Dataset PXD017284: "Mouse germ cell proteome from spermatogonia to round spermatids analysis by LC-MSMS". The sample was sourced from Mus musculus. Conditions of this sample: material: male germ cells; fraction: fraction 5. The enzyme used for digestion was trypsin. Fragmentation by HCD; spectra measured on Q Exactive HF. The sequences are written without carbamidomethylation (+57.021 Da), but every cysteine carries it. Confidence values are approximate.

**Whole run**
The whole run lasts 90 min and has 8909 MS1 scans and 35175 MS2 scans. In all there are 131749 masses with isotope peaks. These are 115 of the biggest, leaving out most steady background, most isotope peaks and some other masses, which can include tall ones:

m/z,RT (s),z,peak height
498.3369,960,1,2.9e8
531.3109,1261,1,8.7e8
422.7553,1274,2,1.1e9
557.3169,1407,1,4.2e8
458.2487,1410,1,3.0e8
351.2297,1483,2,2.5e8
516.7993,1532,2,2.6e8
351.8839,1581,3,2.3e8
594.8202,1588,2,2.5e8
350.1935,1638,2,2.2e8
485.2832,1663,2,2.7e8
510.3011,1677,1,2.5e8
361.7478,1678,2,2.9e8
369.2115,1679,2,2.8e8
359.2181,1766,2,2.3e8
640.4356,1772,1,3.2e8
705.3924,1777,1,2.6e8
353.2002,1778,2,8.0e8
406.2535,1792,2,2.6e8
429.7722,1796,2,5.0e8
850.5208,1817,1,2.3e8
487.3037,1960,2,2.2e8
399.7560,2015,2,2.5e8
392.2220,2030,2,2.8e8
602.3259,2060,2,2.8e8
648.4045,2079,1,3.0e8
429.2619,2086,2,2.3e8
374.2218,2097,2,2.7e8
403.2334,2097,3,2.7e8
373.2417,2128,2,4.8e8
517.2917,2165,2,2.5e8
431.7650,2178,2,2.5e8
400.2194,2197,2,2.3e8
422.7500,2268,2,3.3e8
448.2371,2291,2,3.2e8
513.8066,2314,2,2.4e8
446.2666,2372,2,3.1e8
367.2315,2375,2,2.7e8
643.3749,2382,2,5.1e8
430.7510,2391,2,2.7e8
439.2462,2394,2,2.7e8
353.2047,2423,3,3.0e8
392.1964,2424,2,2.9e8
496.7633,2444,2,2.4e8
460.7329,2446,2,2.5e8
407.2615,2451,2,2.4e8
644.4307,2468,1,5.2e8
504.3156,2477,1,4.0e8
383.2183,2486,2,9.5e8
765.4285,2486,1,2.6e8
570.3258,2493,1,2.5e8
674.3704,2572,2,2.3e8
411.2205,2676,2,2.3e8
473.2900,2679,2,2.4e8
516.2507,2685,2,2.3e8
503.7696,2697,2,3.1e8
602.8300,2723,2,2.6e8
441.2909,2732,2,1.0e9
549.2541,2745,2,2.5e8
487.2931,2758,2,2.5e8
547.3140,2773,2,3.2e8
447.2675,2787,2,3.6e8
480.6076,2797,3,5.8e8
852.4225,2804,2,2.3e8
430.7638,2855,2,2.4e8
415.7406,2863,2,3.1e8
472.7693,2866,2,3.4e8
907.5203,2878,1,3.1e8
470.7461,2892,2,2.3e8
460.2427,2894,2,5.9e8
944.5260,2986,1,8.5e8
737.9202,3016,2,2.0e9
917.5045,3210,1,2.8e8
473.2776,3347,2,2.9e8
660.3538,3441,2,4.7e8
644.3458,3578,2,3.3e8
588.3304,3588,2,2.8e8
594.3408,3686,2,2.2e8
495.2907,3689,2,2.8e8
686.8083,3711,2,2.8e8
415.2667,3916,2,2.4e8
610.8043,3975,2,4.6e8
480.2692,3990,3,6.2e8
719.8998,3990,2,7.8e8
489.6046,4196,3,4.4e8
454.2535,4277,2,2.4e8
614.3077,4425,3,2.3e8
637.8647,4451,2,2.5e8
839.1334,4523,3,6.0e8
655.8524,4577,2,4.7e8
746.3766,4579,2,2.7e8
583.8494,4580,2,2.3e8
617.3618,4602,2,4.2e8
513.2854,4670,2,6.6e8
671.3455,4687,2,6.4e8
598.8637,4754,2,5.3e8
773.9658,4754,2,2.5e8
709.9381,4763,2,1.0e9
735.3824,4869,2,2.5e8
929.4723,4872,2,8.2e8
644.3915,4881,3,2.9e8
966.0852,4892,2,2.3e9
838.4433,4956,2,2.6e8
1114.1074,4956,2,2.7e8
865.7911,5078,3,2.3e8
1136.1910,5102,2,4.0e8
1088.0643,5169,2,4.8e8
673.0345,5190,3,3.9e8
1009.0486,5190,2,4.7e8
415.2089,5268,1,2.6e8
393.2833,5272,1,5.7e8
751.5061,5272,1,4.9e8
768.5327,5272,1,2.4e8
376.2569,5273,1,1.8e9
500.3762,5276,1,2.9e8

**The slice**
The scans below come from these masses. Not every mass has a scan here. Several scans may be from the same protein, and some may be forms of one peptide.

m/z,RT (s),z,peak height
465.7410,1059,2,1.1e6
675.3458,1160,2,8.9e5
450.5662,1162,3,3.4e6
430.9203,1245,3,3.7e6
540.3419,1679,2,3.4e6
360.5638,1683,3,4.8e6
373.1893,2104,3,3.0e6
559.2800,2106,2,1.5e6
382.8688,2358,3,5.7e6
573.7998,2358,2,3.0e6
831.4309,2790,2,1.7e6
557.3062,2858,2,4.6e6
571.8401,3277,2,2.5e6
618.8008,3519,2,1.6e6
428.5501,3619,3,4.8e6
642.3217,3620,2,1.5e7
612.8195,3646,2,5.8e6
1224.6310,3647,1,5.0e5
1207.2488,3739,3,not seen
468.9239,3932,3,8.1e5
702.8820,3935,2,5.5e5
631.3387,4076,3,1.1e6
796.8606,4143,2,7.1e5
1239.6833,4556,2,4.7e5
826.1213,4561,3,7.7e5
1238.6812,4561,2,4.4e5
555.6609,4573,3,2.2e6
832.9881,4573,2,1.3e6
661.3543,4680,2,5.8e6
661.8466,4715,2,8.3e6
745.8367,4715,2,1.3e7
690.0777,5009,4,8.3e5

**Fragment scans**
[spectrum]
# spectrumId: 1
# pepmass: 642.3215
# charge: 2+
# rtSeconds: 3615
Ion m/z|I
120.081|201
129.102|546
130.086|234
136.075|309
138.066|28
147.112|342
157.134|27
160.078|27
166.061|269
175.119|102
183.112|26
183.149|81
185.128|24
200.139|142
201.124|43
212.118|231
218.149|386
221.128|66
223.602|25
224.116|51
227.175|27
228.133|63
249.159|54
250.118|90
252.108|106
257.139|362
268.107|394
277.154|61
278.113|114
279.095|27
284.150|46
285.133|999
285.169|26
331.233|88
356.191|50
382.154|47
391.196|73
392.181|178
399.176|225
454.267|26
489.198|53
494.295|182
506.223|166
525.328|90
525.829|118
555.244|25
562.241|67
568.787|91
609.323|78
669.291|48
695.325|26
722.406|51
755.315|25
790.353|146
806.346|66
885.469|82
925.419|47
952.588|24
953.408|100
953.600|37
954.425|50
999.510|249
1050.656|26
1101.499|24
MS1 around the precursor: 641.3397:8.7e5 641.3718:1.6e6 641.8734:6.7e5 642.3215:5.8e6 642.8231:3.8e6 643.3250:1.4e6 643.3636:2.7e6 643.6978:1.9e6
Fragment assignments: 285.133 [b2]; 129.102 [y1-18]; 218.149 [y2]; 257.139 [a2]; 147.112 [y1]; 136.075 [Y immonium]; 999.510 [y8]; 130.086 [y1-17]; 399.176 [b3]; 120.081 [F immonium]; 494.295 [y4]; 392.181 [int. YLD]; 506.223 [int. NYLD]; 790.353 [b6]; 200.139 [y2-18]; 278.113 [int. NY]; 252.108 [int. HN]; 953.408 [b7]; 568.787 [y9^2]; 250.118 [int. NY-28]; 331.233 [y3]; 885.469 [y7]; 609.323 [y5]; 391.196 [int. NYL]; 562.241 [b4]; 277.154 [int. YL]; 249.159 [int. YL-28]; 722.406 [y6]; 224.116 [int. HN-28]; 382.154 [b3-17]; 925.419 [a7]; 201.124 [y2-17]; 279.095 [int. DY]; 157.134 [int. LA-28]; 555.244 [int. YLDY]; 185.128 [int. LA]
Best candidate: FHNYLDYLAK
Match confidence: firm, 99%
Source protein: WD repeat and HMG-box DNA-binding protein 1 (Wdhd1, P59328)

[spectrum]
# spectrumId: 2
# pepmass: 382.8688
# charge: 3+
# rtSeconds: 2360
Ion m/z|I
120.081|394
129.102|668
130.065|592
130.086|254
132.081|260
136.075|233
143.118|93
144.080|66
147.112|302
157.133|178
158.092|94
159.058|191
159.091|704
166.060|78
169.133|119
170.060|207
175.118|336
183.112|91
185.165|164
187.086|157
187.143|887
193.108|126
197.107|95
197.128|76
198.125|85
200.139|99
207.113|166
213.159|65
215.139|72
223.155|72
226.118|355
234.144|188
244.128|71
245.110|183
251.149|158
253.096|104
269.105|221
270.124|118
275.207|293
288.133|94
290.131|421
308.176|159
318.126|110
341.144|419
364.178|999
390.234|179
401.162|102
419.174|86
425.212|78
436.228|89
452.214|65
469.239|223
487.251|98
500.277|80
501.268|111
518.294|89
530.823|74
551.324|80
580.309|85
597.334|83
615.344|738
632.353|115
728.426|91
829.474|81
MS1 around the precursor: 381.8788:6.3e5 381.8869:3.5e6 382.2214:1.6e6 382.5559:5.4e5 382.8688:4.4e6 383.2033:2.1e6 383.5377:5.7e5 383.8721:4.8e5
Fragment assignments: 615.344 [y5]; 159.091 [W immonium]; 129.102 [y1-18]; 290.131 [a2]; 341.144 [int. PQD]; 147.112 [y1]; 275.207 [y2]; 130.086 [y1-17]; 469.239 [int. PQDK]; 390.234 [y3]; 308.176 [y5^2]; 501.268 [y4-17]; 318.126 [b2]; 401.162 [b3-18]; 728.426 [y6]; 518.294 [y4]; 419.174 [b3]; 597.334 [y5-18]; 829.474 [y7]; 500.277 [y4-18]
Best candidate: MWTLPQDKK
Match confidence: firm, 99%
Source protein: p21-activated protein kinase-interacting protein 1 (Pak1ip1, Q9DCE5)

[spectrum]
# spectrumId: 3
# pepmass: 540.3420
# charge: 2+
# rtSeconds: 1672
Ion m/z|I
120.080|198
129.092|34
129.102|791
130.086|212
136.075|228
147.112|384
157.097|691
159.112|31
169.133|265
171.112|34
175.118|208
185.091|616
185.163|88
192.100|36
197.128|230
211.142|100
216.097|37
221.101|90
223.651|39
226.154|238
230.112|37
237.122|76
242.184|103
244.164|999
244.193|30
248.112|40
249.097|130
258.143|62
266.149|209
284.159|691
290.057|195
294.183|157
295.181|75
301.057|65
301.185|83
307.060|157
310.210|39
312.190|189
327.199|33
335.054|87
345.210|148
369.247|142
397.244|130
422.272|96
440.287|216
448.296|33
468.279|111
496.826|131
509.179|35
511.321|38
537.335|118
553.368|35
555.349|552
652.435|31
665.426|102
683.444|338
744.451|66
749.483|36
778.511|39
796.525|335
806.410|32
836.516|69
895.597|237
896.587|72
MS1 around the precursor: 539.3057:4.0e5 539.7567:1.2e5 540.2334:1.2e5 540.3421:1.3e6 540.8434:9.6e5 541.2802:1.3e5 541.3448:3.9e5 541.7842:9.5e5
Fragment assignments: 244.164 [y2]; 129.102 [y1-18]; 284.159 [b3]; 157.097 [a2]; 185.091 [b2]; 555.349 [y5]; 147.112 [y1]; 683.444 [y6]; 796.525 [y7]; 169.133 [int. PV-28]; 226.154 [y2-18]; 895.597 [y8]; 197.128 [int. PV]; 440.287 [y4-18]; 130.086 [y1-17]; 266.149 [b3-18]; 312.190 [int. PLT]; 294.183 [int. PLT-18]; 345.210 [y3]; 369.247 [a4]; 496.826 [y9^2]; 397.244 [b4]; 537.335 [y5-18]; 242.184 [int. IK]; 665.426 [y6-18]; 211.142 [int. PL]; 836.516 [b8]; 310.210 [int. PVI]; 778.511 [y7-18]; 327.199 [y3-18]; 448.296 [y8^2]
Best candidate: SPVIKPLTPK
Match confidence: firm, 99%
Source protein: WD repeat and HMG-box DNA-binding protein 1 (Wdhd1, P59328)

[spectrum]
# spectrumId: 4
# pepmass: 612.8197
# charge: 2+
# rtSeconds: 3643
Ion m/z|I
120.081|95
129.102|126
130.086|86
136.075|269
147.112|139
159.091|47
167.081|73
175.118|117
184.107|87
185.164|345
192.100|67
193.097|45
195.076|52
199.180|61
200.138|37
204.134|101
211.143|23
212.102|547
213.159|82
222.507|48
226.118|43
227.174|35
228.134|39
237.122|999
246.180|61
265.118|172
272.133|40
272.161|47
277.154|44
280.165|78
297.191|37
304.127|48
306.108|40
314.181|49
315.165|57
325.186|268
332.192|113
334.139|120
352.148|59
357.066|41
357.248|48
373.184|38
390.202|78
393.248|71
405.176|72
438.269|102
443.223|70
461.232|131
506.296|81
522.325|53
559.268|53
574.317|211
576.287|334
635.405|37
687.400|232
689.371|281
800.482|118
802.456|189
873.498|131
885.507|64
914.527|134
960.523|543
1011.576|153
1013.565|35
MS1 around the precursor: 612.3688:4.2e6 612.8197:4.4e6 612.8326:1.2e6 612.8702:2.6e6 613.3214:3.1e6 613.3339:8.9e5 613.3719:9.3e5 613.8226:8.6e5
Fragment assignments: 237.122 [a2]; 960.523 [y8]; 576.287 [y4]; 689.371 [y5]; 136.075 [Y immonium]; 802.456 [y6]; 265.118 [b2]; 873.498 [y7]; 334.139 [b3-18]; 175.118 [y1]; 405.176 [b4-18]; 199.180 [int. LI-28]; 352.148 [b3]; 159.091 [W immonium]; 272.161 [int. SAL]; 272.133 [y2-17]; 373.184 [y3-17]; 227.174 [int. LI]
Best candidate: TYSALIWTNR
Match confidence: firm, 99%
Source protein: tRNA pseudouridine synthase Pus10 (Pus10, Q9D3U0)
Probable second peptide in the scan: IVPNILLEQGK, charge 2, m/z 612.37; its peaks: 147.112 [y1]; 204.134 [y2]; 213.159 [b2]; 332.192 [y3]; 461.232 [y4]; 574.317 [y5]; 687.400 [y6]; 800.482 [y7]; 914.527 [y8]; 1011.576 [y9]

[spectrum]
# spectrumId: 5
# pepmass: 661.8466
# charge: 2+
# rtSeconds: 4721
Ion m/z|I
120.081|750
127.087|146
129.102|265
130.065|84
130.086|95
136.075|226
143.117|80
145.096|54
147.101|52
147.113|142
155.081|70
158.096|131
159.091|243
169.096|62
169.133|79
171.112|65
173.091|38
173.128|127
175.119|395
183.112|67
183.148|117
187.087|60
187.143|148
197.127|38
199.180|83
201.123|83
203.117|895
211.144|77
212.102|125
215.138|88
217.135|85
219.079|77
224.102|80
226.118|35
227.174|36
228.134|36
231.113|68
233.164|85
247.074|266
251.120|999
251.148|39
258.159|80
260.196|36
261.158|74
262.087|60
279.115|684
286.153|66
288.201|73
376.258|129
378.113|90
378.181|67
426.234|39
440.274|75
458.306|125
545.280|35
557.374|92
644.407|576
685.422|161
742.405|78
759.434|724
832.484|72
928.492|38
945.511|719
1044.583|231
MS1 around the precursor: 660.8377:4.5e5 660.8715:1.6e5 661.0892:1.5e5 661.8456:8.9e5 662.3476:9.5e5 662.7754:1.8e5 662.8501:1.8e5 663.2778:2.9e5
Fragment assignments: 251.120 [a2]; 120.081 [F immonium]; 759.434 [y7]; 945.511 [y8]; 279.115 [b2]; 644.407 [y6]; 175.119 [y1]; 159.091 [W immonium]; 1044.583 [y9]; 458.306 [y4]; 557.374 [y5]; 199.180 [int. II-28]; 143.117 [int. GI-28]; 258.159 [int. VW-28]; 742.405 [y7-17]; 288.201 [y2]; 231.113 [int. MV]; 378.181 [b3]; 286.153 [int. VW]; 171.112 [int. GI]; 928.492 [y8-17]; 227.174 [int. II]
Best candidate: FMVWN[+0.9840]SVGIIR
Match confidence: firm, 99%
Source protein: WD repeat and HMG-box DNA-binding protein 1 (Wdhd1, P59328)

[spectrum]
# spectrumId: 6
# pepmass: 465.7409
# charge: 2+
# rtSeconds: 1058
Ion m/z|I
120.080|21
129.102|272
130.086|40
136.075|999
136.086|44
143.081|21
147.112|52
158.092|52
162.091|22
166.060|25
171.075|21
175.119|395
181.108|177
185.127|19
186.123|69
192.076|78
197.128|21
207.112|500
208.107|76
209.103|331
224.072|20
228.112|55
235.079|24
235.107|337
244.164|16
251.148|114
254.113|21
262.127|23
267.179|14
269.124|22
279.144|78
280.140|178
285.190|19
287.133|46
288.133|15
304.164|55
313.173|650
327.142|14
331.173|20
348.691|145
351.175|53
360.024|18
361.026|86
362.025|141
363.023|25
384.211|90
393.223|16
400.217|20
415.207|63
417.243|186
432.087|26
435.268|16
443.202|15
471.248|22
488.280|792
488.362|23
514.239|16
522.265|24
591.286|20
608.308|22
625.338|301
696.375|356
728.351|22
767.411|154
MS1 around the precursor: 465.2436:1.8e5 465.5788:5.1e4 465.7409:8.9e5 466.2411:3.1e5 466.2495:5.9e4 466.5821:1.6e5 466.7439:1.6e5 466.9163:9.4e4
Fragment assignments: 136.075 [Y immonium]; 488.280 [y4]; 313.173 [y5^2]; 207.112 [a2]; 175.119 [y1]; 696.375 [y6]; 235.107 [b2]; 209.103 [int. AH]; 625.338 [y5]; 417.243 [y3]; 280.140 [int. AAH]; 181.108 [int. AH-28]; 767.411 [y7]; 348.691 [y6^2]; 384.211 [y7^2]; 415.207 [a4]; 351.175 [int. AAHA]; 158.092 [y1-17]; 287.133 [y2-17]; 608.308 [y5-17]; 143.081 [int. AA]; 400.217 [y3-17]; 185.127 [int. AL]; 514.239 [b5]; 393.223 [int. AHAL]; 443.202 [b4]; 288.133 [b3-18]
Best candidate: YAAHALER
Match confidence: firm, 99%
Source protein: Exportin-2 (Cse1l, Q9ERK4)

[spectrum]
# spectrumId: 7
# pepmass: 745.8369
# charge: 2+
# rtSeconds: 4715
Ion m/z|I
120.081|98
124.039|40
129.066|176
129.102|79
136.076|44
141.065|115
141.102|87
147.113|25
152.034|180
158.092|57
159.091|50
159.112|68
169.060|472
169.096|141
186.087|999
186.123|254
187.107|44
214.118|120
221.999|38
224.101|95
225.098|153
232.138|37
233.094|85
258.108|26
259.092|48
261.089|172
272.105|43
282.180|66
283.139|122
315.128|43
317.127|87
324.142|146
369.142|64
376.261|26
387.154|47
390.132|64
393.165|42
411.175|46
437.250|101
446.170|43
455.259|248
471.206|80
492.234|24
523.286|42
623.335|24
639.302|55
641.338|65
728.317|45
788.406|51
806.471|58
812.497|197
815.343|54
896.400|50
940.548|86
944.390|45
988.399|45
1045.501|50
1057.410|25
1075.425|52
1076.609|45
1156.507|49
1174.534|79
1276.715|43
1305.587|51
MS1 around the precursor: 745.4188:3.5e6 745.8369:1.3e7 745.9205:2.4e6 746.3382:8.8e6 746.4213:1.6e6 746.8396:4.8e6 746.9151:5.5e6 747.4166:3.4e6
Fragment assignments: 186.087 [b2]; 169.060 [b2-17]; 455.259 [y4]; 437.250 [y4-18]; 120.081 [F immonium]; 317.127 [b3]; 641.338 [y5]; 390.132 [int. MEE]; 158.092 [a2]; 788.406 [y6]; 1305.587 [y10]; 1045.501 [y8]; 159.091 [W immonium]; 411.175 [int. WHS]; 446.170 [b4]; 393.165 [int. WHS-18]
Best candidate: GQMEEQFWHSVL
Match confidence: firm, 99%
Source protein: WD repeat and HMG-box DNA-binding protein 1 (Wdhd1, P59328)

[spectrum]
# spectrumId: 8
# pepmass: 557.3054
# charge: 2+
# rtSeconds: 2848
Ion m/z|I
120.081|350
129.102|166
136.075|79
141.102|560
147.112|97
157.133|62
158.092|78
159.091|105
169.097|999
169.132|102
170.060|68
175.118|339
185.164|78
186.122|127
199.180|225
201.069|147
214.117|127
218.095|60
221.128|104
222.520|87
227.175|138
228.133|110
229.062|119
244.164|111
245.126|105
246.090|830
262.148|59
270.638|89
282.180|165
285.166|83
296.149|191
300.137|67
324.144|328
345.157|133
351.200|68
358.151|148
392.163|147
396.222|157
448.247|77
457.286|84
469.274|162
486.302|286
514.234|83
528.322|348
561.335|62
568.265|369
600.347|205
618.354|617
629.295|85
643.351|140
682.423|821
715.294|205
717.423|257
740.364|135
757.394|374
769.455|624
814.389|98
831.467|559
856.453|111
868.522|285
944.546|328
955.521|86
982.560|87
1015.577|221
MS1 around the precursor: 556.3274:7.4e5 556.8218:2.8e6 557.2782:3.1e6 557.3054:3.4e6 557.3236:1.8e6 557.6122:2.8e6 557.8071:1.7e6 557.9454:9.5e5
Fragment assignments: 246.090 [b2]; 682.423 [y6]; 769.455 [y7]; 175.118 [y1]; 486.302 [y4]; 868.522 [y8]; 469.274 [y4-17]; 345.157 [b3]; 229.062 [b2-17]; 982.560 [y9]; 158.092 [y1-17]; 218.095 [a2]
Best candidate: MNVSPVPTLR
Match confidence: firm, 99%
Source protein: Histone-lysine N-methyltransferase KMT5C (Kmt5c, Q6Q783)

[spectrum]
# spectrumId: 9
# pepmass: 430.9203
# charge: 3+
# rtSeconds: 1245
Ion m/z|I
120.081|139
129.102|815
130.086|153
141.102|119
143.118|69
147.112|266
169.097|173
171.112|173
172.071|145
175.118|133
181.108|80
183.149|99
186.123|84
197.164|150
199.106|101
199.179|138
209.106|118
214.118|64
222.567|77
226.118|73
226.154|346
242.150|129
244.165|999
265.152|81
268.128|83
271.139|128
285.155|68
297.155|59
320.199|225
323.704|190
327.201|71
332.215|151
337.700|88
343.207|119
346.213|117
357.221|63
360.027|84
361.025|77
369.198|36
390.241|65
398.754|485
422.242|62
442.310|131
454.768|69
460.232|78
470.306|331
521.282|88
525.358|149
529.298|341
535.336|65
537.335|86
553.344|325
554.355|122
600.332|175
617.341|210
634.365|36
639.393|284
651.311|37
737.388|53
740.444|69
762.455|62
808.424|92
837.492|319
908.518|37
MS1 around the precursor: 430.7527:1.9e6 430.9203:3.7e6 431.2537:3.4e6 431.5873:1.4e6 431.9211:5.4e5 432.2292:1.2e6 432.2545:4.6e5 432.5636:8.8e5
Fragment assignments: 244.165 [y2]; 129.102 [y1-18]; 226.154 [y2-18]; 529.298 [y5]; 147.112 [y1]; 600.332 [y6]; 130.086 [y1-17]; 554.355 [b5]; 346.213 [b6^2]; 808.424 [y8]; 337.700 [b6-17^2]; 537.335 [b5-17]; 265.152 [y5^2]; 460.232 [y9-17^2]; 327.201 [y3-18]; 762.455 [b7]; 737.388 [y7]; 369.198 [y7^2]
Best candidate: KLLQAHAPSTPK
Match confidence: firm, 99%
Source protein: Tyrosyl-DNA phosphodiesterase 1 (Tdp1, Q8BJ37)

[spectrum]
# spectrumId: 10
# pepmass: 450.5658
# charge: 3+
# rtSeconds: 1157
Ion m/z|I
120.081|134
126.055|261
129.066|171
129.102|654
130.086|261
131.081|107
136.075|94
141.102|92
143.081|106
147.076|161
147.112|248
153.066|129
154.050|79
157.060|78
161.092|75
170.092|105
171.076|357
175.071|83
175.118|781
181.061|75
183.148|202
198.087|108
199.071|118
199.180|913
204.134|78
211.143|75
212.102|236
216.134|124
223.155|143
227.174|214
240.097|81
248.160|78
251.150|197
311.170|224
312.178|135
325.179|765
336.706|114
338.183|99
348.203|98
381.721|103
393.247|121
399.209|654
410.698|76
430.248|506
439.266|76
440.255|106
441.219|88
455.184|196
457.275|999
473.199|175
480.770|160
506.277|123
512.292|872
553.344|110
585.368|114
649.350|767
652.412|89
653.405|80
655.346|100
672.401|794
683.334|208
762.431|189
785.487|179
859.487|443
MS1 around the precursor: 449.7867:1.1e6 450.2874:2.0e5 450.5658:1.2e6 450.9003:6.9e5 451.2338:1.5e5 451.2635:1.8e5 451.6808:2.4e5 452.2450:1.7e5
Fragment assignments: 512.292 [y4]; 175.118 [y1]; 649.350 [y5]; 325.179 [y5^2]; 399.209 [y3]; 430.248 [y7^2]; 859.487 [y7]; 683.334 [b7-18]; 762.431 [y6]; 473.199 [b5-18]; 480.770 [y8^2]; 312.178 [y2]; 199.071 [b2-17]; 198.087 [b2-18]; 381.721 [y6^2]; 338.183 [int. HLS]; 348.203 [int. PLH]; 410.698 [b8-18^2]
Best candidate: QSSSTPLHLSHR
Match confidence: firm, 99%
Source protein: WD repeat and HMG-box DNA-binding protein 1 (Wdhd1, P59328)

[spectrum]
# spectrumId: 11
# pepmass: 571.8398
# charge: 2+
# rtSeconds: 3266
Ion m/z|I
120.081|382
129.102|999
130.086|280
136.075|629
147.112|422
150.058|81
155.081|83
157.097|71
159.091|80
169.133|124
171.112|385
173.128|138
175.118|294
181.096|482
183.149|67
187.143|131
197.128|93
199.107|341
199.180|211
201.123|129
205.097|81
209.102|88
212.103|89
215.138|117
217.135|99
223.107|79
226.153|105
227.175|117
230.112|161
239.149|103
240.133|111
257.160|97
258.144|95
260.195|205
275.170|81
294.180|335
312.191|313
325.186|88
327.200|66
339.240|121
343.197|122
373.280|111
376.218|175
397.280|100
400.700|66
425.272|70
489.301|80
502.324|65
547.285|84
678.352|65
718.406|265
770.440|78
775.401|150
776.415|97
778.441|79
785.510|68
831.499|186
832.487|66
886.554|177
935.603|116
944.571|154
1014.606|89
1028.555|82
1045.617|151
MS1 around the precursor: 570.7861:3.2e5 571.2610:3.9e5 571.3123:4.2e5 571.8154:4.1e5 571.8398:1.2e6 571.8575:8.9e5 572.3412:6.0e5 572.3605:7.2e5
Fragment assignments: 129.102 [y1-18]; 181.096 [b2-18]; 147.112 [y1]; 171.112 [a2]; 199.107 [b2]; 294.180 [b3-18]; 312.191 [b3]; 130.086 [y1-17]; 718.406 [y6]; 376.218 [y3]; 944.571 [y8]; 1045.617 [y9]; 343.197 [int. ITQ]; 397.280 [a4]; 257.160 [y2-18]; 258.144 [y2-17]; 325.186 [int. ITQ-18]; 275.170 [y2]; 489.301 [y4]; 425.272 [b4]
Best candidate: PTLITQLTQK
Match confidence: firm, 99%
Source protein: Exportin-2 (Cse1l, Q9ERK4)

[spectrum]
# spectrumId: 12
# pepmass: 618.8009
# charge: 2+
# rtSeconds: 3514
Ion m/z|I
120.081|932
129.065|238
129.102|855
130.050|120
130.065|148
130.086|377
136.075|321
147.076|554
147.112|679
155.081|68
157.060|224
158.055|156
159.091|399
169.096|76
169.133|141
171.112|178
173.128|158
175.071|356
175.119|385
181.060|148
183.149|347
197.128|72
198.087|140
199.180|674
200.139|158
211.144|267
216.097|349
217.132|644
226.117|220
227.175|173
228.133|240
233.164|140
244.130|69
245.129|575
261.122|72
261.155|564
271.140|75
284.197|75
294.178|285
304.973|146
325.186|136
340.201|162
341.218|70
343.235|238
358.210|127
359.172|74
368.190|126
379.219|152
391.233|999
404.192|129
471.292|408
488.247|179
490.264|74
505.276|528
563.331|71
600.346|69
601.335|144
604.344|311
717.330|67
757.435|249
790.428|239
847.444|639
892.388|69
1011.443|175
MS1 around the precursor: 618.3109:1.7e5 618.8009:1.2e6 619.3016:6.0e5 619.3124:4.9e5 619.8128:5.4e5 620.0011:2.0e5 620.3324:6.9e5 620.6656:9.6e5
Fragment assignments: 391.233 [y3]; 120.081 [F immonium]; 129.102 [y1-18]; 147.112 [y1]; 847.444 [y7]; 147.076 [a2]; 505.276 [y4]; 159.091 [W immonium]; 130.086 [y1-17]; 175.071 [b2]; 604.344 [y5]; 294.178 [y2]; 790.428 [y6]; 157.060 [b2-18]; 359.172 [int. NPF]
Best candidate: SSSQGWVNPFK
Match confidence: firm, 99%
Source protein: WD repeat and HMG-box DNA-binding protein 1 (Wdhd1, P59328)

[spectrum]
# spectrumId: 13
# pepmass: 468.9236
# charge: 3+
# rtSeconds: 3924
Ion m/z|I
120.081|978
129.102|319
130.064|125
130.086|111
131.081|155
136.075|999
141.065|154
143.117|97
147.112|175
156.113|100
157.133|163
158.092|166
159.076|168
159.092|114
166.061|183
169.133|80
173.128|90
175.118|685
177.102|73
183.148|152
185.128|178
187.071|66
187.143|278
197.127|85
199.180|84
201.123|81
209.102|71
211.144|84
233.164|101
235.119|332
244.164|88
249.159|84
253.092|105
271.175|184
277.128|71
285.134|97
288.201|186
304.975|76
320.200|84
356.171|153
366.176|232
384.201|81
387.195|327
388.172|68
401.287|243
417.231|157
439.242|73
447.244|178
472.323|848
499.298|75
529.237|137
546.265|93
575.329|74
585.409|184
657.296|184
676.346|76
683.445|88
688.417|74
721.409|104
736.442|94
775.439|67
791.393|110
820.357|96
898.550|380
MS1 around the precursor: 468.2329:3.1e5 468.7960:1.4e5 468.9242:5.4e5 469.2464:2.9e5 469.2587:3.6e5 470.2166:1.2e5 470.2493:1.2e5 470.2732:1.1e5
Fragment assignments: 136.075 [Y immonium]; 472.323 [y4]; 175.118 [y1]; 401.287 [y3]; 366.176 [b3]; 288.201 [y2]; 271.175 [y2-17]; 585.409 [y5]; 657.296 [b5]; 158.092 [y1-17]; 529.237 [b4]; 820.357 [b6]; 201.123 [a2]
Best candidate: LDHYQYLALLR
Match confidence: firm, 99%
Source protein: MKIAA4127 protein (Bltp3a, Q570Z6)

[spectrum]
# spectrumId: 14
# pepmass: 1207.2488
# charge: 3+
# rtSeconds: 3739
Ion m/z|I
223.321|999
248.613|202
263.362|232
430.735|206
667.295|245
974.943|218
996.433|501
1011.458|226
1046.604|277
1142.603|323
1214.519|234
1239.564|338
Fragment assignments: 996.433 [y11]; 1142.603 [b11]; 667.295 [y7]; 1214.519 [y13]
Best candidate: KSLAPESVQTTPPAPSAQQTWAQAFGGSQGSSSSSR at M+1
Match confidence: tentative, 60%
Source protein: MKIAA4127 protein (Bltp3a, Q570Z6), if the peptide is right

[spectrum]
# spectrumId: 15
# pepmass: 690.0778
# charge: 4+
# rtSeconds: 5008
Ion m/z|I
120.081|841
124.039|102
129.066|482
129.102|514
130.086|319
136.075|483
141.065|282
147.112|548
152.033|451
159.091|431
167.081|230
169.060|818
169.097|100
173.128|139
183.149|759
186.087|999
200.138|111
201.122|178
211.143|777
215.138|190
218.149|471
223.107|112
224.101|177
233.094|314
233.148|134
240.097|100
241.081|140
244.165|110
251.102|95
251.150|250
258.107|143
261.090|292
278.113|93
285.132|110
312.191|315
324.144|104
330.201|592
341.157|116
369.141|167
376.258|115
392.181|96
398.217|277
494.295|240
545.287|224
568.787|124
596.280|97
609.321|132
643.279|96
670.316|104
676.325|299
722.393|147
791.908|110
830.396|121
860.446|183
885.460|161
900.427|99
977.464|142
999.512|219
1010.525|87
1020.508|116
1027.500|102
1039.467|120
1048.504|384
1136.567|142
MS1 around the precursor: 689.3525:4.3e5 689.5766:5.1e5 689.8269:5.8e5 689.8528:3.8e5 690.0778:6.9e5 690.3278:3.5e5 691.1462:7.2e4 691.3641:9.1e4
Fragment assignments: 186.087 [b2]; 120.081 [F immonium]; 169.060 [b2-17]; 147.112 [y1]; 129.102 [y1-18]; 136.075 [Y immonium]; 218.149 [y2]; 159.091 [W immonium]; 130.086 [y1-17]; 398.217 [int. LFH]; 494.295 [y4]; 999.512 [y8]; 860.446 [y14^2]; 201.122 [y2-17]; 885.460 [y7]; 1136.567 [y9]; 609.321 [y5]; 568.787 [y9^2]; 200.138 [y2-18]; 791.908 [y13^2]; 392.181 [int. YLD]
Best candidate: GQMEEQFWHSVLFHNYLDYLAK at M+2
Match confidence: good, 90%
Source protein: WD repeat and HMG-box DNA-binding protein 1 (Wdhd1, P59328)

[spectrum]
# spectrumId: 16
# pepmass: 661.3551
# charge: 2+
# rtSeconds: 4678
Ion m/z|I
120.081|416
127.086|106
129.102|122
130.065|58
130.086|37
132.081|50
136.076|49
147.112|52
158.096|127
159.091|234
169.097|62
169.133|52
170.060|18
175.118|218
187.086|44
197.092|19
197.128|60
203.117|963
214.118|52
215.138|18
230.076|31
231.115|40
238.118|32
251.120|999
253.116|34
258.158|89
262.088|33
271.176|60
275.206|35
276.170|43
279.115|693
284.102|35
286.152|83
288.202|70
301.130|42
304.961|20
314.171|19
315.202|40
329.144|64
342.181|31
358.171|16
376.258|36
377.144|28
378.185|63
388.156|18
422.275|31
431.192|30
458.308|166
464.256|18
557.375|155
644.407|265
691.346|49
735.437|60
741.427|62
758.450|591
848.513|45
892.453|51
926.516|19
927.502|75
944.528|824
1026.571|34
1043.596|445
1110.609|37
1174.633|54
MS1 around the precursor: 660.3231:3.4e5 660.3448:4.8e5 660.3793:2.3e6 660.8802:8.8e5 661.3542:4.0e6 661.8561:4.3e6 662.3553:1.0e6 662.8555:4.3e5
Relative to scan 5, the neutral mass is about 0.98 Da lighter. Shared peaks include that scan's b2, b3, y1, y2, y4, y5 and y6. Moved by the same mass: that scan's y7 to 758.450, y8 to 944.528, y9 to 1043.596.
Fragment assignments: 251.120 [a2]; 944.528 [y8]; 279.115 [b2]; 758.450 [y7]; 1043.596 [y9]; 120.081 [F immonium]; 644.407 [y6]; 159.091 [W immonium]; 175.118 [y1]; 458.308 [y4]; 557.375 [y5]; 258.158 [int. VW-28]; 286.152 [int. VW]; 927.502 [y8-17]; 288.202 [y2]; 378.185 [b3]; 741.427 [y7-17]; 271.176 [y2-17]; 1174.633 [y10]; 301.130 [int. WN]; 231.115 [int. MV]; 1026.571 [y9-17]; 926.516 [y8-18]; 464.256 [y8-17^2]; 358.171 [int. NSVG]
Best candidate: FMVWNSVGIIR
Match confidence: firm, 99%
Source protein: WD repeat and HMG-box DNA-binding protein 1 (Wdhd1, P59328)

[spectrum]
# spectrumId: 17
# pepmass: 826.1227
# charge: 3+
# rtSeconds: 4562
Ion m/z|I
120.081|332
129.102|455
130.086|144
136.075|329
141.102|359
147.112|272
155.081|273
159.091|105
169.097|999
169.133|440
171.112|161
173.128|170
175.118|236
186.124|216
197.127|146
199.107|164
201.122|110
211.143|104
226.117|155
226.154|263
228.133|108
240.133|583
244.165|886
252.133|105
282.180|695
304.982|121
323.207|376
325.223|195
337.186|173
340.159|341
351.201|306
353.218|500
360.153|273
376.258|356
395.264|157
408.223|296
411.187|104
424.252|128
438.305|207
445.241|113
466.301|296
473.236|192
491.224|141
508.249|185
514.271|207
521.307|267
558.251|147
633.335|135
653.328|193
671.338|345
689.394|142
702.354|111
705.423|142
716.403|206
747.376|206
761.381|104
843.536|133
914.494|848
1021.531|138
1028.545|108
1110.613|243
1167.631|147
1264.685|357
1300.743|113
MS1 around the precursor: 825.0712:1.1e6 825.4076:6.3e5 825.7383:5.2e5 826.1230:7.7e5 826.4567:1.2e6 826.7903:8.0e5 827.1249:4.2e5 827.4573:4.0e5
Fragment assignments: 244.165 [y2]; 914.494 [y8]; 282.180 [b3]; 240.133 [int. APA]; 353.218 [b4]; 129.102 [y1-18]; 1264.685 [y12]; 671.338 [int. PTPDFI]; 340.159 [int. PAGN]; 120.081 [F immonium]; 351.201 [int. PGPV]; 466.301 [b5]; 408.223 [int. PAAPA]; 360.153 [int. PDF]; 147.112 [y1]; 521.307 [int. PALPAA]; 226.154 [y2-18]; 1110.613 [y10]; 438.305 [a5]; 716.403 [y6]; 325.223 [a4]; 473.236 [int. PDFI]; 508.249 [int. PAPAGN]; 337.186 [int. PAAP]; 226.117 [int. PAG]; 558.251 [int. PTPDF]; 1167.631 [y11]; 130.086 [y1-17]; 705.423 [b8]; 252.133 [int. PGP]; 411.187 [int. PTPD]
Best candidate: LAPALPAAPAPAGNPGPVPTPDFIPK
Match confidence: good, 90%
Source protein: Histone-lysine N-methyltransferase KMT5C (Kmt5c, Q6Q783)

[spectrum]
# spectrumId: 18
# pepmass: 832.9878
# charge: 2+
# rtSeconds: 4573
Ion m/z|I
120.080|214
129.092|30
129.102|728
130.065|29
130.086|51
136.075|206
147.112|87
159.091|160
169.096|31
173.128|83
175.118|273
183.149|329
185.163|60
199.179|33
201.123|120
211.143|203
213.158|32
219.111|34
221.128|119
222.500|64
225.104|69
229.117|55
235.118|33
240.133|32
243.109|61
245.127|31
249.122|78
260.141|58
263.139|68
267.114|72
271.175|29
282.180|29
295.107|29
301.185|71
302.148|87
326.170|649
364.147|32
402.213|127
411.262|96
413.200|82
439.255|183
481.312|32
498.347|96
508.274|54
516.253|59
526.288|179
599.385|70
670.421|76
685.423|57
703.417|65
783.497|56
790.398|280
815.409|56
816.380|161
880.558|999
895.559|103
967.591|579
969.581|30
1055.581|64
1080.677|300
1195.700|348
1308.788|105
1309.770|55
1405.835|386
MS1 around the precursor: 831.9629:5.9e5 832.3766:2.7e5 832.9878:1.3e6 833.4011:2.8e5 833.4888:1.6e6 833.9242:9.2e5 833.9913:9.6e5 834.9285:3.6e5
Fragment assignments: 880.558 [y8]; 326.170 [int. PLD]; 967.591 [y9]; 1405.835 [y13]; 1195.700 [y11]; 1080.677 [y10]; 175.118 [y1]; 439.255 [int. PLDL]; 526.288 [int. PLDLS]; 1308.788 [y12]; 411.262 [int. LSPL]; 413.200 [int. DLSP]; 670.421 [y6]; 599.385 [y5]; 703.417 [y13^2]; 260.141 [b2]; 783.497 [y7]; 481.312 [y4-17]; 282.180 [int. PLA]; 271.175 [y2-17]
Best candidate: KMPLDLSPLATPIIR
Match confidence: firm, 99%
Source protein: Cyclic AMP-dependent transcription factor ATF-2 (Atf2, P16951)
Probable second peptide in the scan: TFDTFCPLGPALVTK, charge 2, m/z 833.93; its peaks: 147.112 [y1]; 249.122 [b2]; 364.147 [b3]; 685.423 [y7]; 895.559 [y9]; 1055.581 [y10]

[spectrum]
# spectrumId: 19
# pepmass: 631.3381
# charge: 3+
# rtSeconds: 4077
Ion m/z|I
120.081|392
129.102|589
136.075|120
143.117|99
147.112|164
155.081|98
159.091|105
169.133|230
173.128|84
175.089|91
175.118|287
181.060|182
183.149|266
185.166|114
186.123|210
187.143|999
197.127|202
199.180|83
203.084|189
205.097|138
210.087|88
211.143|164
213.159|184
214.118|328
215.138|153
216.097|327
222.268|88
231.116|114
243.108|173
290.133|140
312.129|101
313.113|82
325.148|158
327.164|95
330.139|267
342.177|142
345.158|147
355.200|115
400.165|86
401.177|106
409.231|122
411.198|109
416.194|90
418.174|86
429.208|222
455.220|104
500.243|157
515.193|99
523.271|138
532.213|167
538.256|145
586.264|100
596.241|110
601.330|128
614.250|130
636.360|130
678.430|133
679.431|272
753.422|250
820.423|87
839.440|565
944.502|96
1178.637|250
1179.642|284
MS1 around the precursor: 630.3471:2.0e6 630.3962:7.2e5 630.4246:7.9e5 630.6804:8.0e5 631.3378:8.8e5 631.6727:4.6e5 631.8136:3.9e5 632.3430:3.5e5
Fragment assignments: 187.143 [a2]; 839.440 [y15^2]; 120.081 [F immonium]; 175.118 [y1]; 1179.642 [y10-17+i]; 1178.637 [y10-17]; 753.422 [y13^2]; 197.127 [b2-18]; 215.138 [b2]; 523.271 [y4]; 636.360 [y5]; 409.231 [y3]
Best candidate: TLGN[+0.9840]GRPFAVELLNPHR
Match confidence: fair, 70%
Source protein: tRNA pseudouridine synthase Pus10 (Pus10, Q9D3U0), if the peptide is right

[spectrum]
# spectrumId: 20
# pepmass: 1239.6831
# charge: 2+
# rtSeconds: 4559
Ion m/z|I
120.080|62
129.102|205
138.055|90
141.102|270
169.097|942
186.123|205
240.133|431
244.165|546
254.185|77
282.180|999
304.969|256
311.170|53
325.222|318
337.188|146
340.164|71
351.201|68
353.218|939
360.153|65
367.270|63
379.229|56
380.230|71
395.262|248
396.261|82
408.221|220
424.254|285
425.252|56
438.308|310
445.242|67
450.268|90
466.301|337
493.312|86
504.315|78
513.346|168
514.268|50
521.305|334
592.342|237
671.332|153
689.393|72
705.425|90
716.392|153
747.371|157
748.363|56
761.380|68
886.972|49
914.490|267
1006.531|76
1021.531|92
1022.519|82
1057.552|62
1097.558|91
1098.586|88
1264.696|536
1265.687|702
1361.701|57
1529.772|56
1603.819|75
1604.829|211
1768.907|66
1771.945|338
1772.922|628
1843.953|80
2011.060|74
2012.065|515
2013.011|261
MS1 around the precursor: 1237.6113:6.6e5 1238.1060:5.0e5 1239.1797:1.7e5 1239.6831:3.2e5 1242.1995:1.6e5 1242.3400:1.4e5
Fragment assignments: 282.180 [b3]; 169.097 [int. AP]; 353.218 [b4]; 1772.922 [y18]; 244.165 [y2]; 1264.696 [y12]; 2012.065 [y21]; 240.133 [int. APA]; 466.301 [b5]; 521.305 [int. PALPAA]; 325.222 [a4]; 438.308 [a5]; 141.102 [int. AP-28]; 914.490 [y8]; 408.221 [int. PAAPA]; 1604.829 [y16]; 129.102 [y1-18]; 716.392 [y6]; 337.188 [int. PAAP]; 705.425 [b8]; 450.268 [int. PALPA]; 1098.586 [y23^2]; 1843.953 [y19]; 504.315 [y4]; 254.185 [a3]; 1006.531 [y21^2]; 351.201 [int. PGPV]; 360.153 [int. PDF]; 120.080 [F immonium]; 1361.701 [y13-18]; 311.170 [int. AAPA]; 886.972 [y18^2]
Best candidate: LAPALPAAPAPAGN[+0.9840]PGPVPTPDFIPK at M+1
Match confidence: good, 90%
Source protein: Histone-lysine N-methyltransferase KMT5C (Kmt5c, Q6Q783)

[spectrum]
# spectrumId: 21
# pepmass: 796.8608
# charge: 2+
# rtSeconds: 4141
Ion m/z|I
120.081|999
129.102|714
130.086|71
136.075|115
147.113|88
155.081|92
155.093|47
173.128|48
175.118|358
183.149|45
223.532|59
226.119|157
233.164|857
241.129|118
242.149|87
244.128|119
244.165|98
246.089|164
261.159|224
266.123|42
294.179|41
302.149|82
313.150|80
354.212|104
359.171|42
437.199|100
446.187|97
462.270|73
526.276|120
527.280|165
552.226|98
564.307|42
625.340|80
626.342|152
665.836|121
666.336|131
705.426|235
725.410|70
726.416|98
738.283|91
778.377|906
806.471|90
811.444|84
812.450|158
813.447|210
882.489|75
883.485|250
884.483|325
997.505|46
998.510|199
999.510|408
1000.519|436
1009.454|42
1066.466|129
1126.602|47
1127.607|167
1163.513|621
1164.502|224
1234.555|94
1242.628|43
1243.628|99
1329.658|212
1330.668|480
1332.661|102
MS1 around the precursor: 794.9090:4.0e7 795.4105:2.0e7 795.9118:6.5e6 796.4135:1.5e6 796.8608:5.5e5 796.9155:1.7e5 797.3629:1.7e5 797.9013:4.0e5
Fragment assignments: 1163.513 [y11]; 175.118 [y1]; 246.089 [b3]; 1066.466 [y10]; 437.199 [y3]; 552.226 [y4]; 1234.555 [y12]; 738.283 [y6]; 1009.454 [y9]; 359.171 [b4]
Best candidate: GGMLAPGGTLADDMMR
Match confidence: good, 90%
Source protein: eIF5-mimic protein 2 (Bzw1, Q9CQC6)

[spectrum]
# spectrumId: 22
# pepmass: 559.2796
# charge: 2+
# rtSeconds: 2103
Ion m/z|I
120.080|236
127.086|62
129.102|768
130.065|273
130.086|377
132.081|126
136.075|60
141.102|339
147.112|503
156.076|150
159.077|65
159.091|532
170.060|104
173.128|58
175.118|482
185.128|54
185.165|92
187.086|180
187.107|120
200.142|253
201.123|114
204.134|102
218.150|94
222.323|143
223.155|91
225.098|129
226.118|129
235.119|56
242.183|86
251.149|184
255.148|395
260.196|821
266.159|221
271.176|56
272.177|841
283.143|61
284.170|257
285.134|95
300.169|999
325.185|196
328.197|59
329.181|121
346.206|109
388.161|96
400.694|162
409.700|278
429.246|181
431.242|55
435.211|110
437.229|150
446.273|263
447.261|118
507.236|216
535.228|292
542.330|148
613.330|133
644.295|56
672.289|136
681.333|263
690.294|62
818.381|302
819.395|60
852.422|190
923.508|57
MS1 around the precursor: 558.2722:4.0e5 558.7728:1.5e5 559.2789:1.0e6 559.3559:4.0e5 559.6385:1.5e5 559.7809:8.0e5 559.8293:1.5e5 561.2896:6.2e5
Fragment assignments: 300.169 [b2]; 272.177 [a2]; 129.102 [y1-18]; 159.091 [W immonium]; 147.112 [y1]; 130.086 [y1-17]; 818.381 [y6]; 535.228 [int. HSYF]; 409.700 [y6^2]; 681.333 [y5]; 284.170 [y2]; 120.080 [F immonium]; 266.159 [y2-18]; 400.694 [y6-18^2]; 437.229 [b3]; 388.161 [int. HSY]; 136.075 [Y immonium]; 431.242 [y3]
Best candidate: WLHSYFHK
Match confidence: firm, 99%
Source protein: Tyrosyl-DNA phosphodiesterase 1 (Tdp1, Q8BJ37)

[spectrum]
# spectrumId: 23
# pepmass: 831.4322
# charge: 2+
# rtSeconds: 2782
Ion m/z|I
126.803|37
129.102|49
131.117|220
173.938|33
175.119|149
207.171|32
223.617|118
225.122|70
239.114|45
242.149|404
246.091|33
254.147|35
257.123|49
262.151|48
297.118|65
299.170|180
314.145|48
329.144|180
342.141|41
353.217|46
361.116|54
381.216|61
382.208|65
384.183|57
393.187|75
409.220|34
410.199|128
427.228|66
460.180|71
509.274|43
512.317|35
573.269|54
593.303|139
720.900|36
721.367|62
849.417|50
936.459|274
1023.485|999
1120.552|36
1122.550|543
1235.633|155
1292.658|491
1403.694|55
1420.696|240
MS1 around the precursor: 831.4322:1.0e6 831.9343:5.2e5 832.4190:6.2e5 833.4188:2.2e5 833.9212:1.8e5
Fragment assignments: 1023.485 [y9]; 1122.550 [y10]; 1292.658 [y12]; 242.149 [b2]; 936.459 [y8]; 1420.696 [y13]; 299.170 [int. QGL]; 1235.633 [y11]; 175.119 [y1]; 593.303 [y5]; 410.199 [b4-17]; 393.187 [y3]; 225.122 [b2-17]; 427.228 [b4]; 721.367 [y6]; 1403.694 [y13-17]; 849.417 [y7]; 257.123 [int. QQ]; 314.145 [int. QQG]; 262.151 [y2]; 409.220 [b4-18]
Best candidate: LQQGLVSSQQSLMSR
Match confidence: firm, 99%
Source protein: Histone-lysine N-methyltransferase KMT5C (Kmt5c, Q6Q783)

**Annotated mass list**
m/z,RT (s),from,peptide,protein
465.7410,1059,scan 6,YAAHALER,Cse1l
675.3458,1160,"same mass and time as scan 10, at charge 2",QSSSTPLHLSHR,Wdhd1
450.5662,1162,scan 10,QSSSTPLHLSHR,Wdhd1
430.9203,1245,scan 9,KLLQAHAPSTPK,Tdp1
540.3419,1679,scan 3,SPVIKPLTPK,Wdhd1
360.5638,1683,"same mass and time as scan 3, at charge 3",SPVIKPLTPK,Wdhd1
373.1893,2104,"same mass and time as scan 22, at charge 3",WLHSYFHK,Tdp1
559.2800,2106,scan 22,WLHSYFHK,Tdp1
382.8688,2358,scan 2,MWTLPQDKK,Pak1ip1
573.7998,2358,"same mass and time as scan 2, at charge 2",MWTLPQDKK,Pak1ip1
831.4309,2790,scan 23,LQQGLVSSQQSLMSR,Kmt5c
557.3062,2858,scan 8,MNVSPVPTLR,Kmt5c
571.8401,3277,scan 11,PTLITQLTQK,Cse1l
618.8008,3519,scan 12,SSSQGWVNPFK,Wdhd1
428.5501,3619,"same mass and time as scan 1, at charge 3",FHNYLDYLAK,Wdhd1
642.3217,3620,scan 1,FHNYLDYLAK,Wdhd1
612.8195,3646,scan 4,TYSALIWTNR,Pus10
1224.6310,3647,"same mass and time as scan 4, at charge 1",TYSALIWTNR,Pus10
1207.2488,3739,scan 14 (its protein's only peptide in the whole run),KSLAPESVQTTPPAPSAQQTWAQAFGGSQGSSSSSR at M+1 (uncertain),"Bltp3a, if the peptide is right (rests on one peptide)"
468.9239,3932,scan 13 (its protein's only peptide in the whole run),LDHYQYLALLR,Bltp3a (rests on one peptide)
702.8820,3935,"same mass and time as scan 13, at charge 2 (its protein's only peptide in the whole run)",LDHYQYLALLR,Bltp3a (rests on one peptide)
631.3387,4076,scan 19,TLGN[+0.9840]GRPFAVELLNPHR (uncertain),"Pus10, if the peptide is right"
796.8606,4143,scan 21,GGMLAPGGTLADDMMR,Bzw1
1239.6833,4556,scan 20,LAPALPAAPAPAGN[+0.9840]PGPVPTPDFIPK at M+1,Kmt5c
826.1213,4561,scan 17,LAPALPAAPAPAGNPGPVPTPDFIPK,Kmt5c
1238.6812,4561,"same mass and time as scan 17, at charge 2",LAPALPAAPAPAGNPGPVPTPDFIPK,Kmt5c
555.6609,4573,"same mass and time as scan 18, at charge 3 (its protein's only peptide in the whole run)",KMPLDLSPLATPIIR,Atf2 (rests on one peptide)
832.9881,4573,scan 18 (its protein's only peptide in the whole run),KMPLDLSPLATPIIR,Atf2 (rests on one peptide)
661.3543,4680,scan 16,FMVWNSVGIIR,Wdhd1
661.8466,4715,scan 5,FMVWN[+0.9840]SVGIIR,Wdhd1
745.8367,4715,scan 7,GQMEEQFWHSVL,Wdhd1
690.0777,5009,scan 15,GQMEEQFWHSVLFHNYLDYLAK at M+2,Wdhd1

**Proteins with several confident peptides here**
- Scans 1, 3, 5, 7, 10, 12, 15 and 16: 7 peptides of WD repeat and HMG-box DNA-binding protein 1 (Wdhd1, P59328). These scans cover residues 427-449, 716-737, 896-906 and 949-958 of its 1117 residues.
- Scans 6 and 11: 2 peptides of Exportin-2 (Cse1l, Q9ERK4). These scans cover residues 521-528 and 592-601 of its 971 residues.
- Scans 8, 17, 20 and 23: 3 peptides of Histone-lysine N-methyltransferase KMT5C (Kmt5c, Q6Q783). These scans cover residues 34-43, 268-282 and 411-436 of its 468 residues.
- Scans 9 and 22: 2 peptides of Tyrosyl-DNA phosphodiesterase 1 (Tdp1, Q8BJ37). These scans cover residues 378-389 and 473-480 of its 609 residues.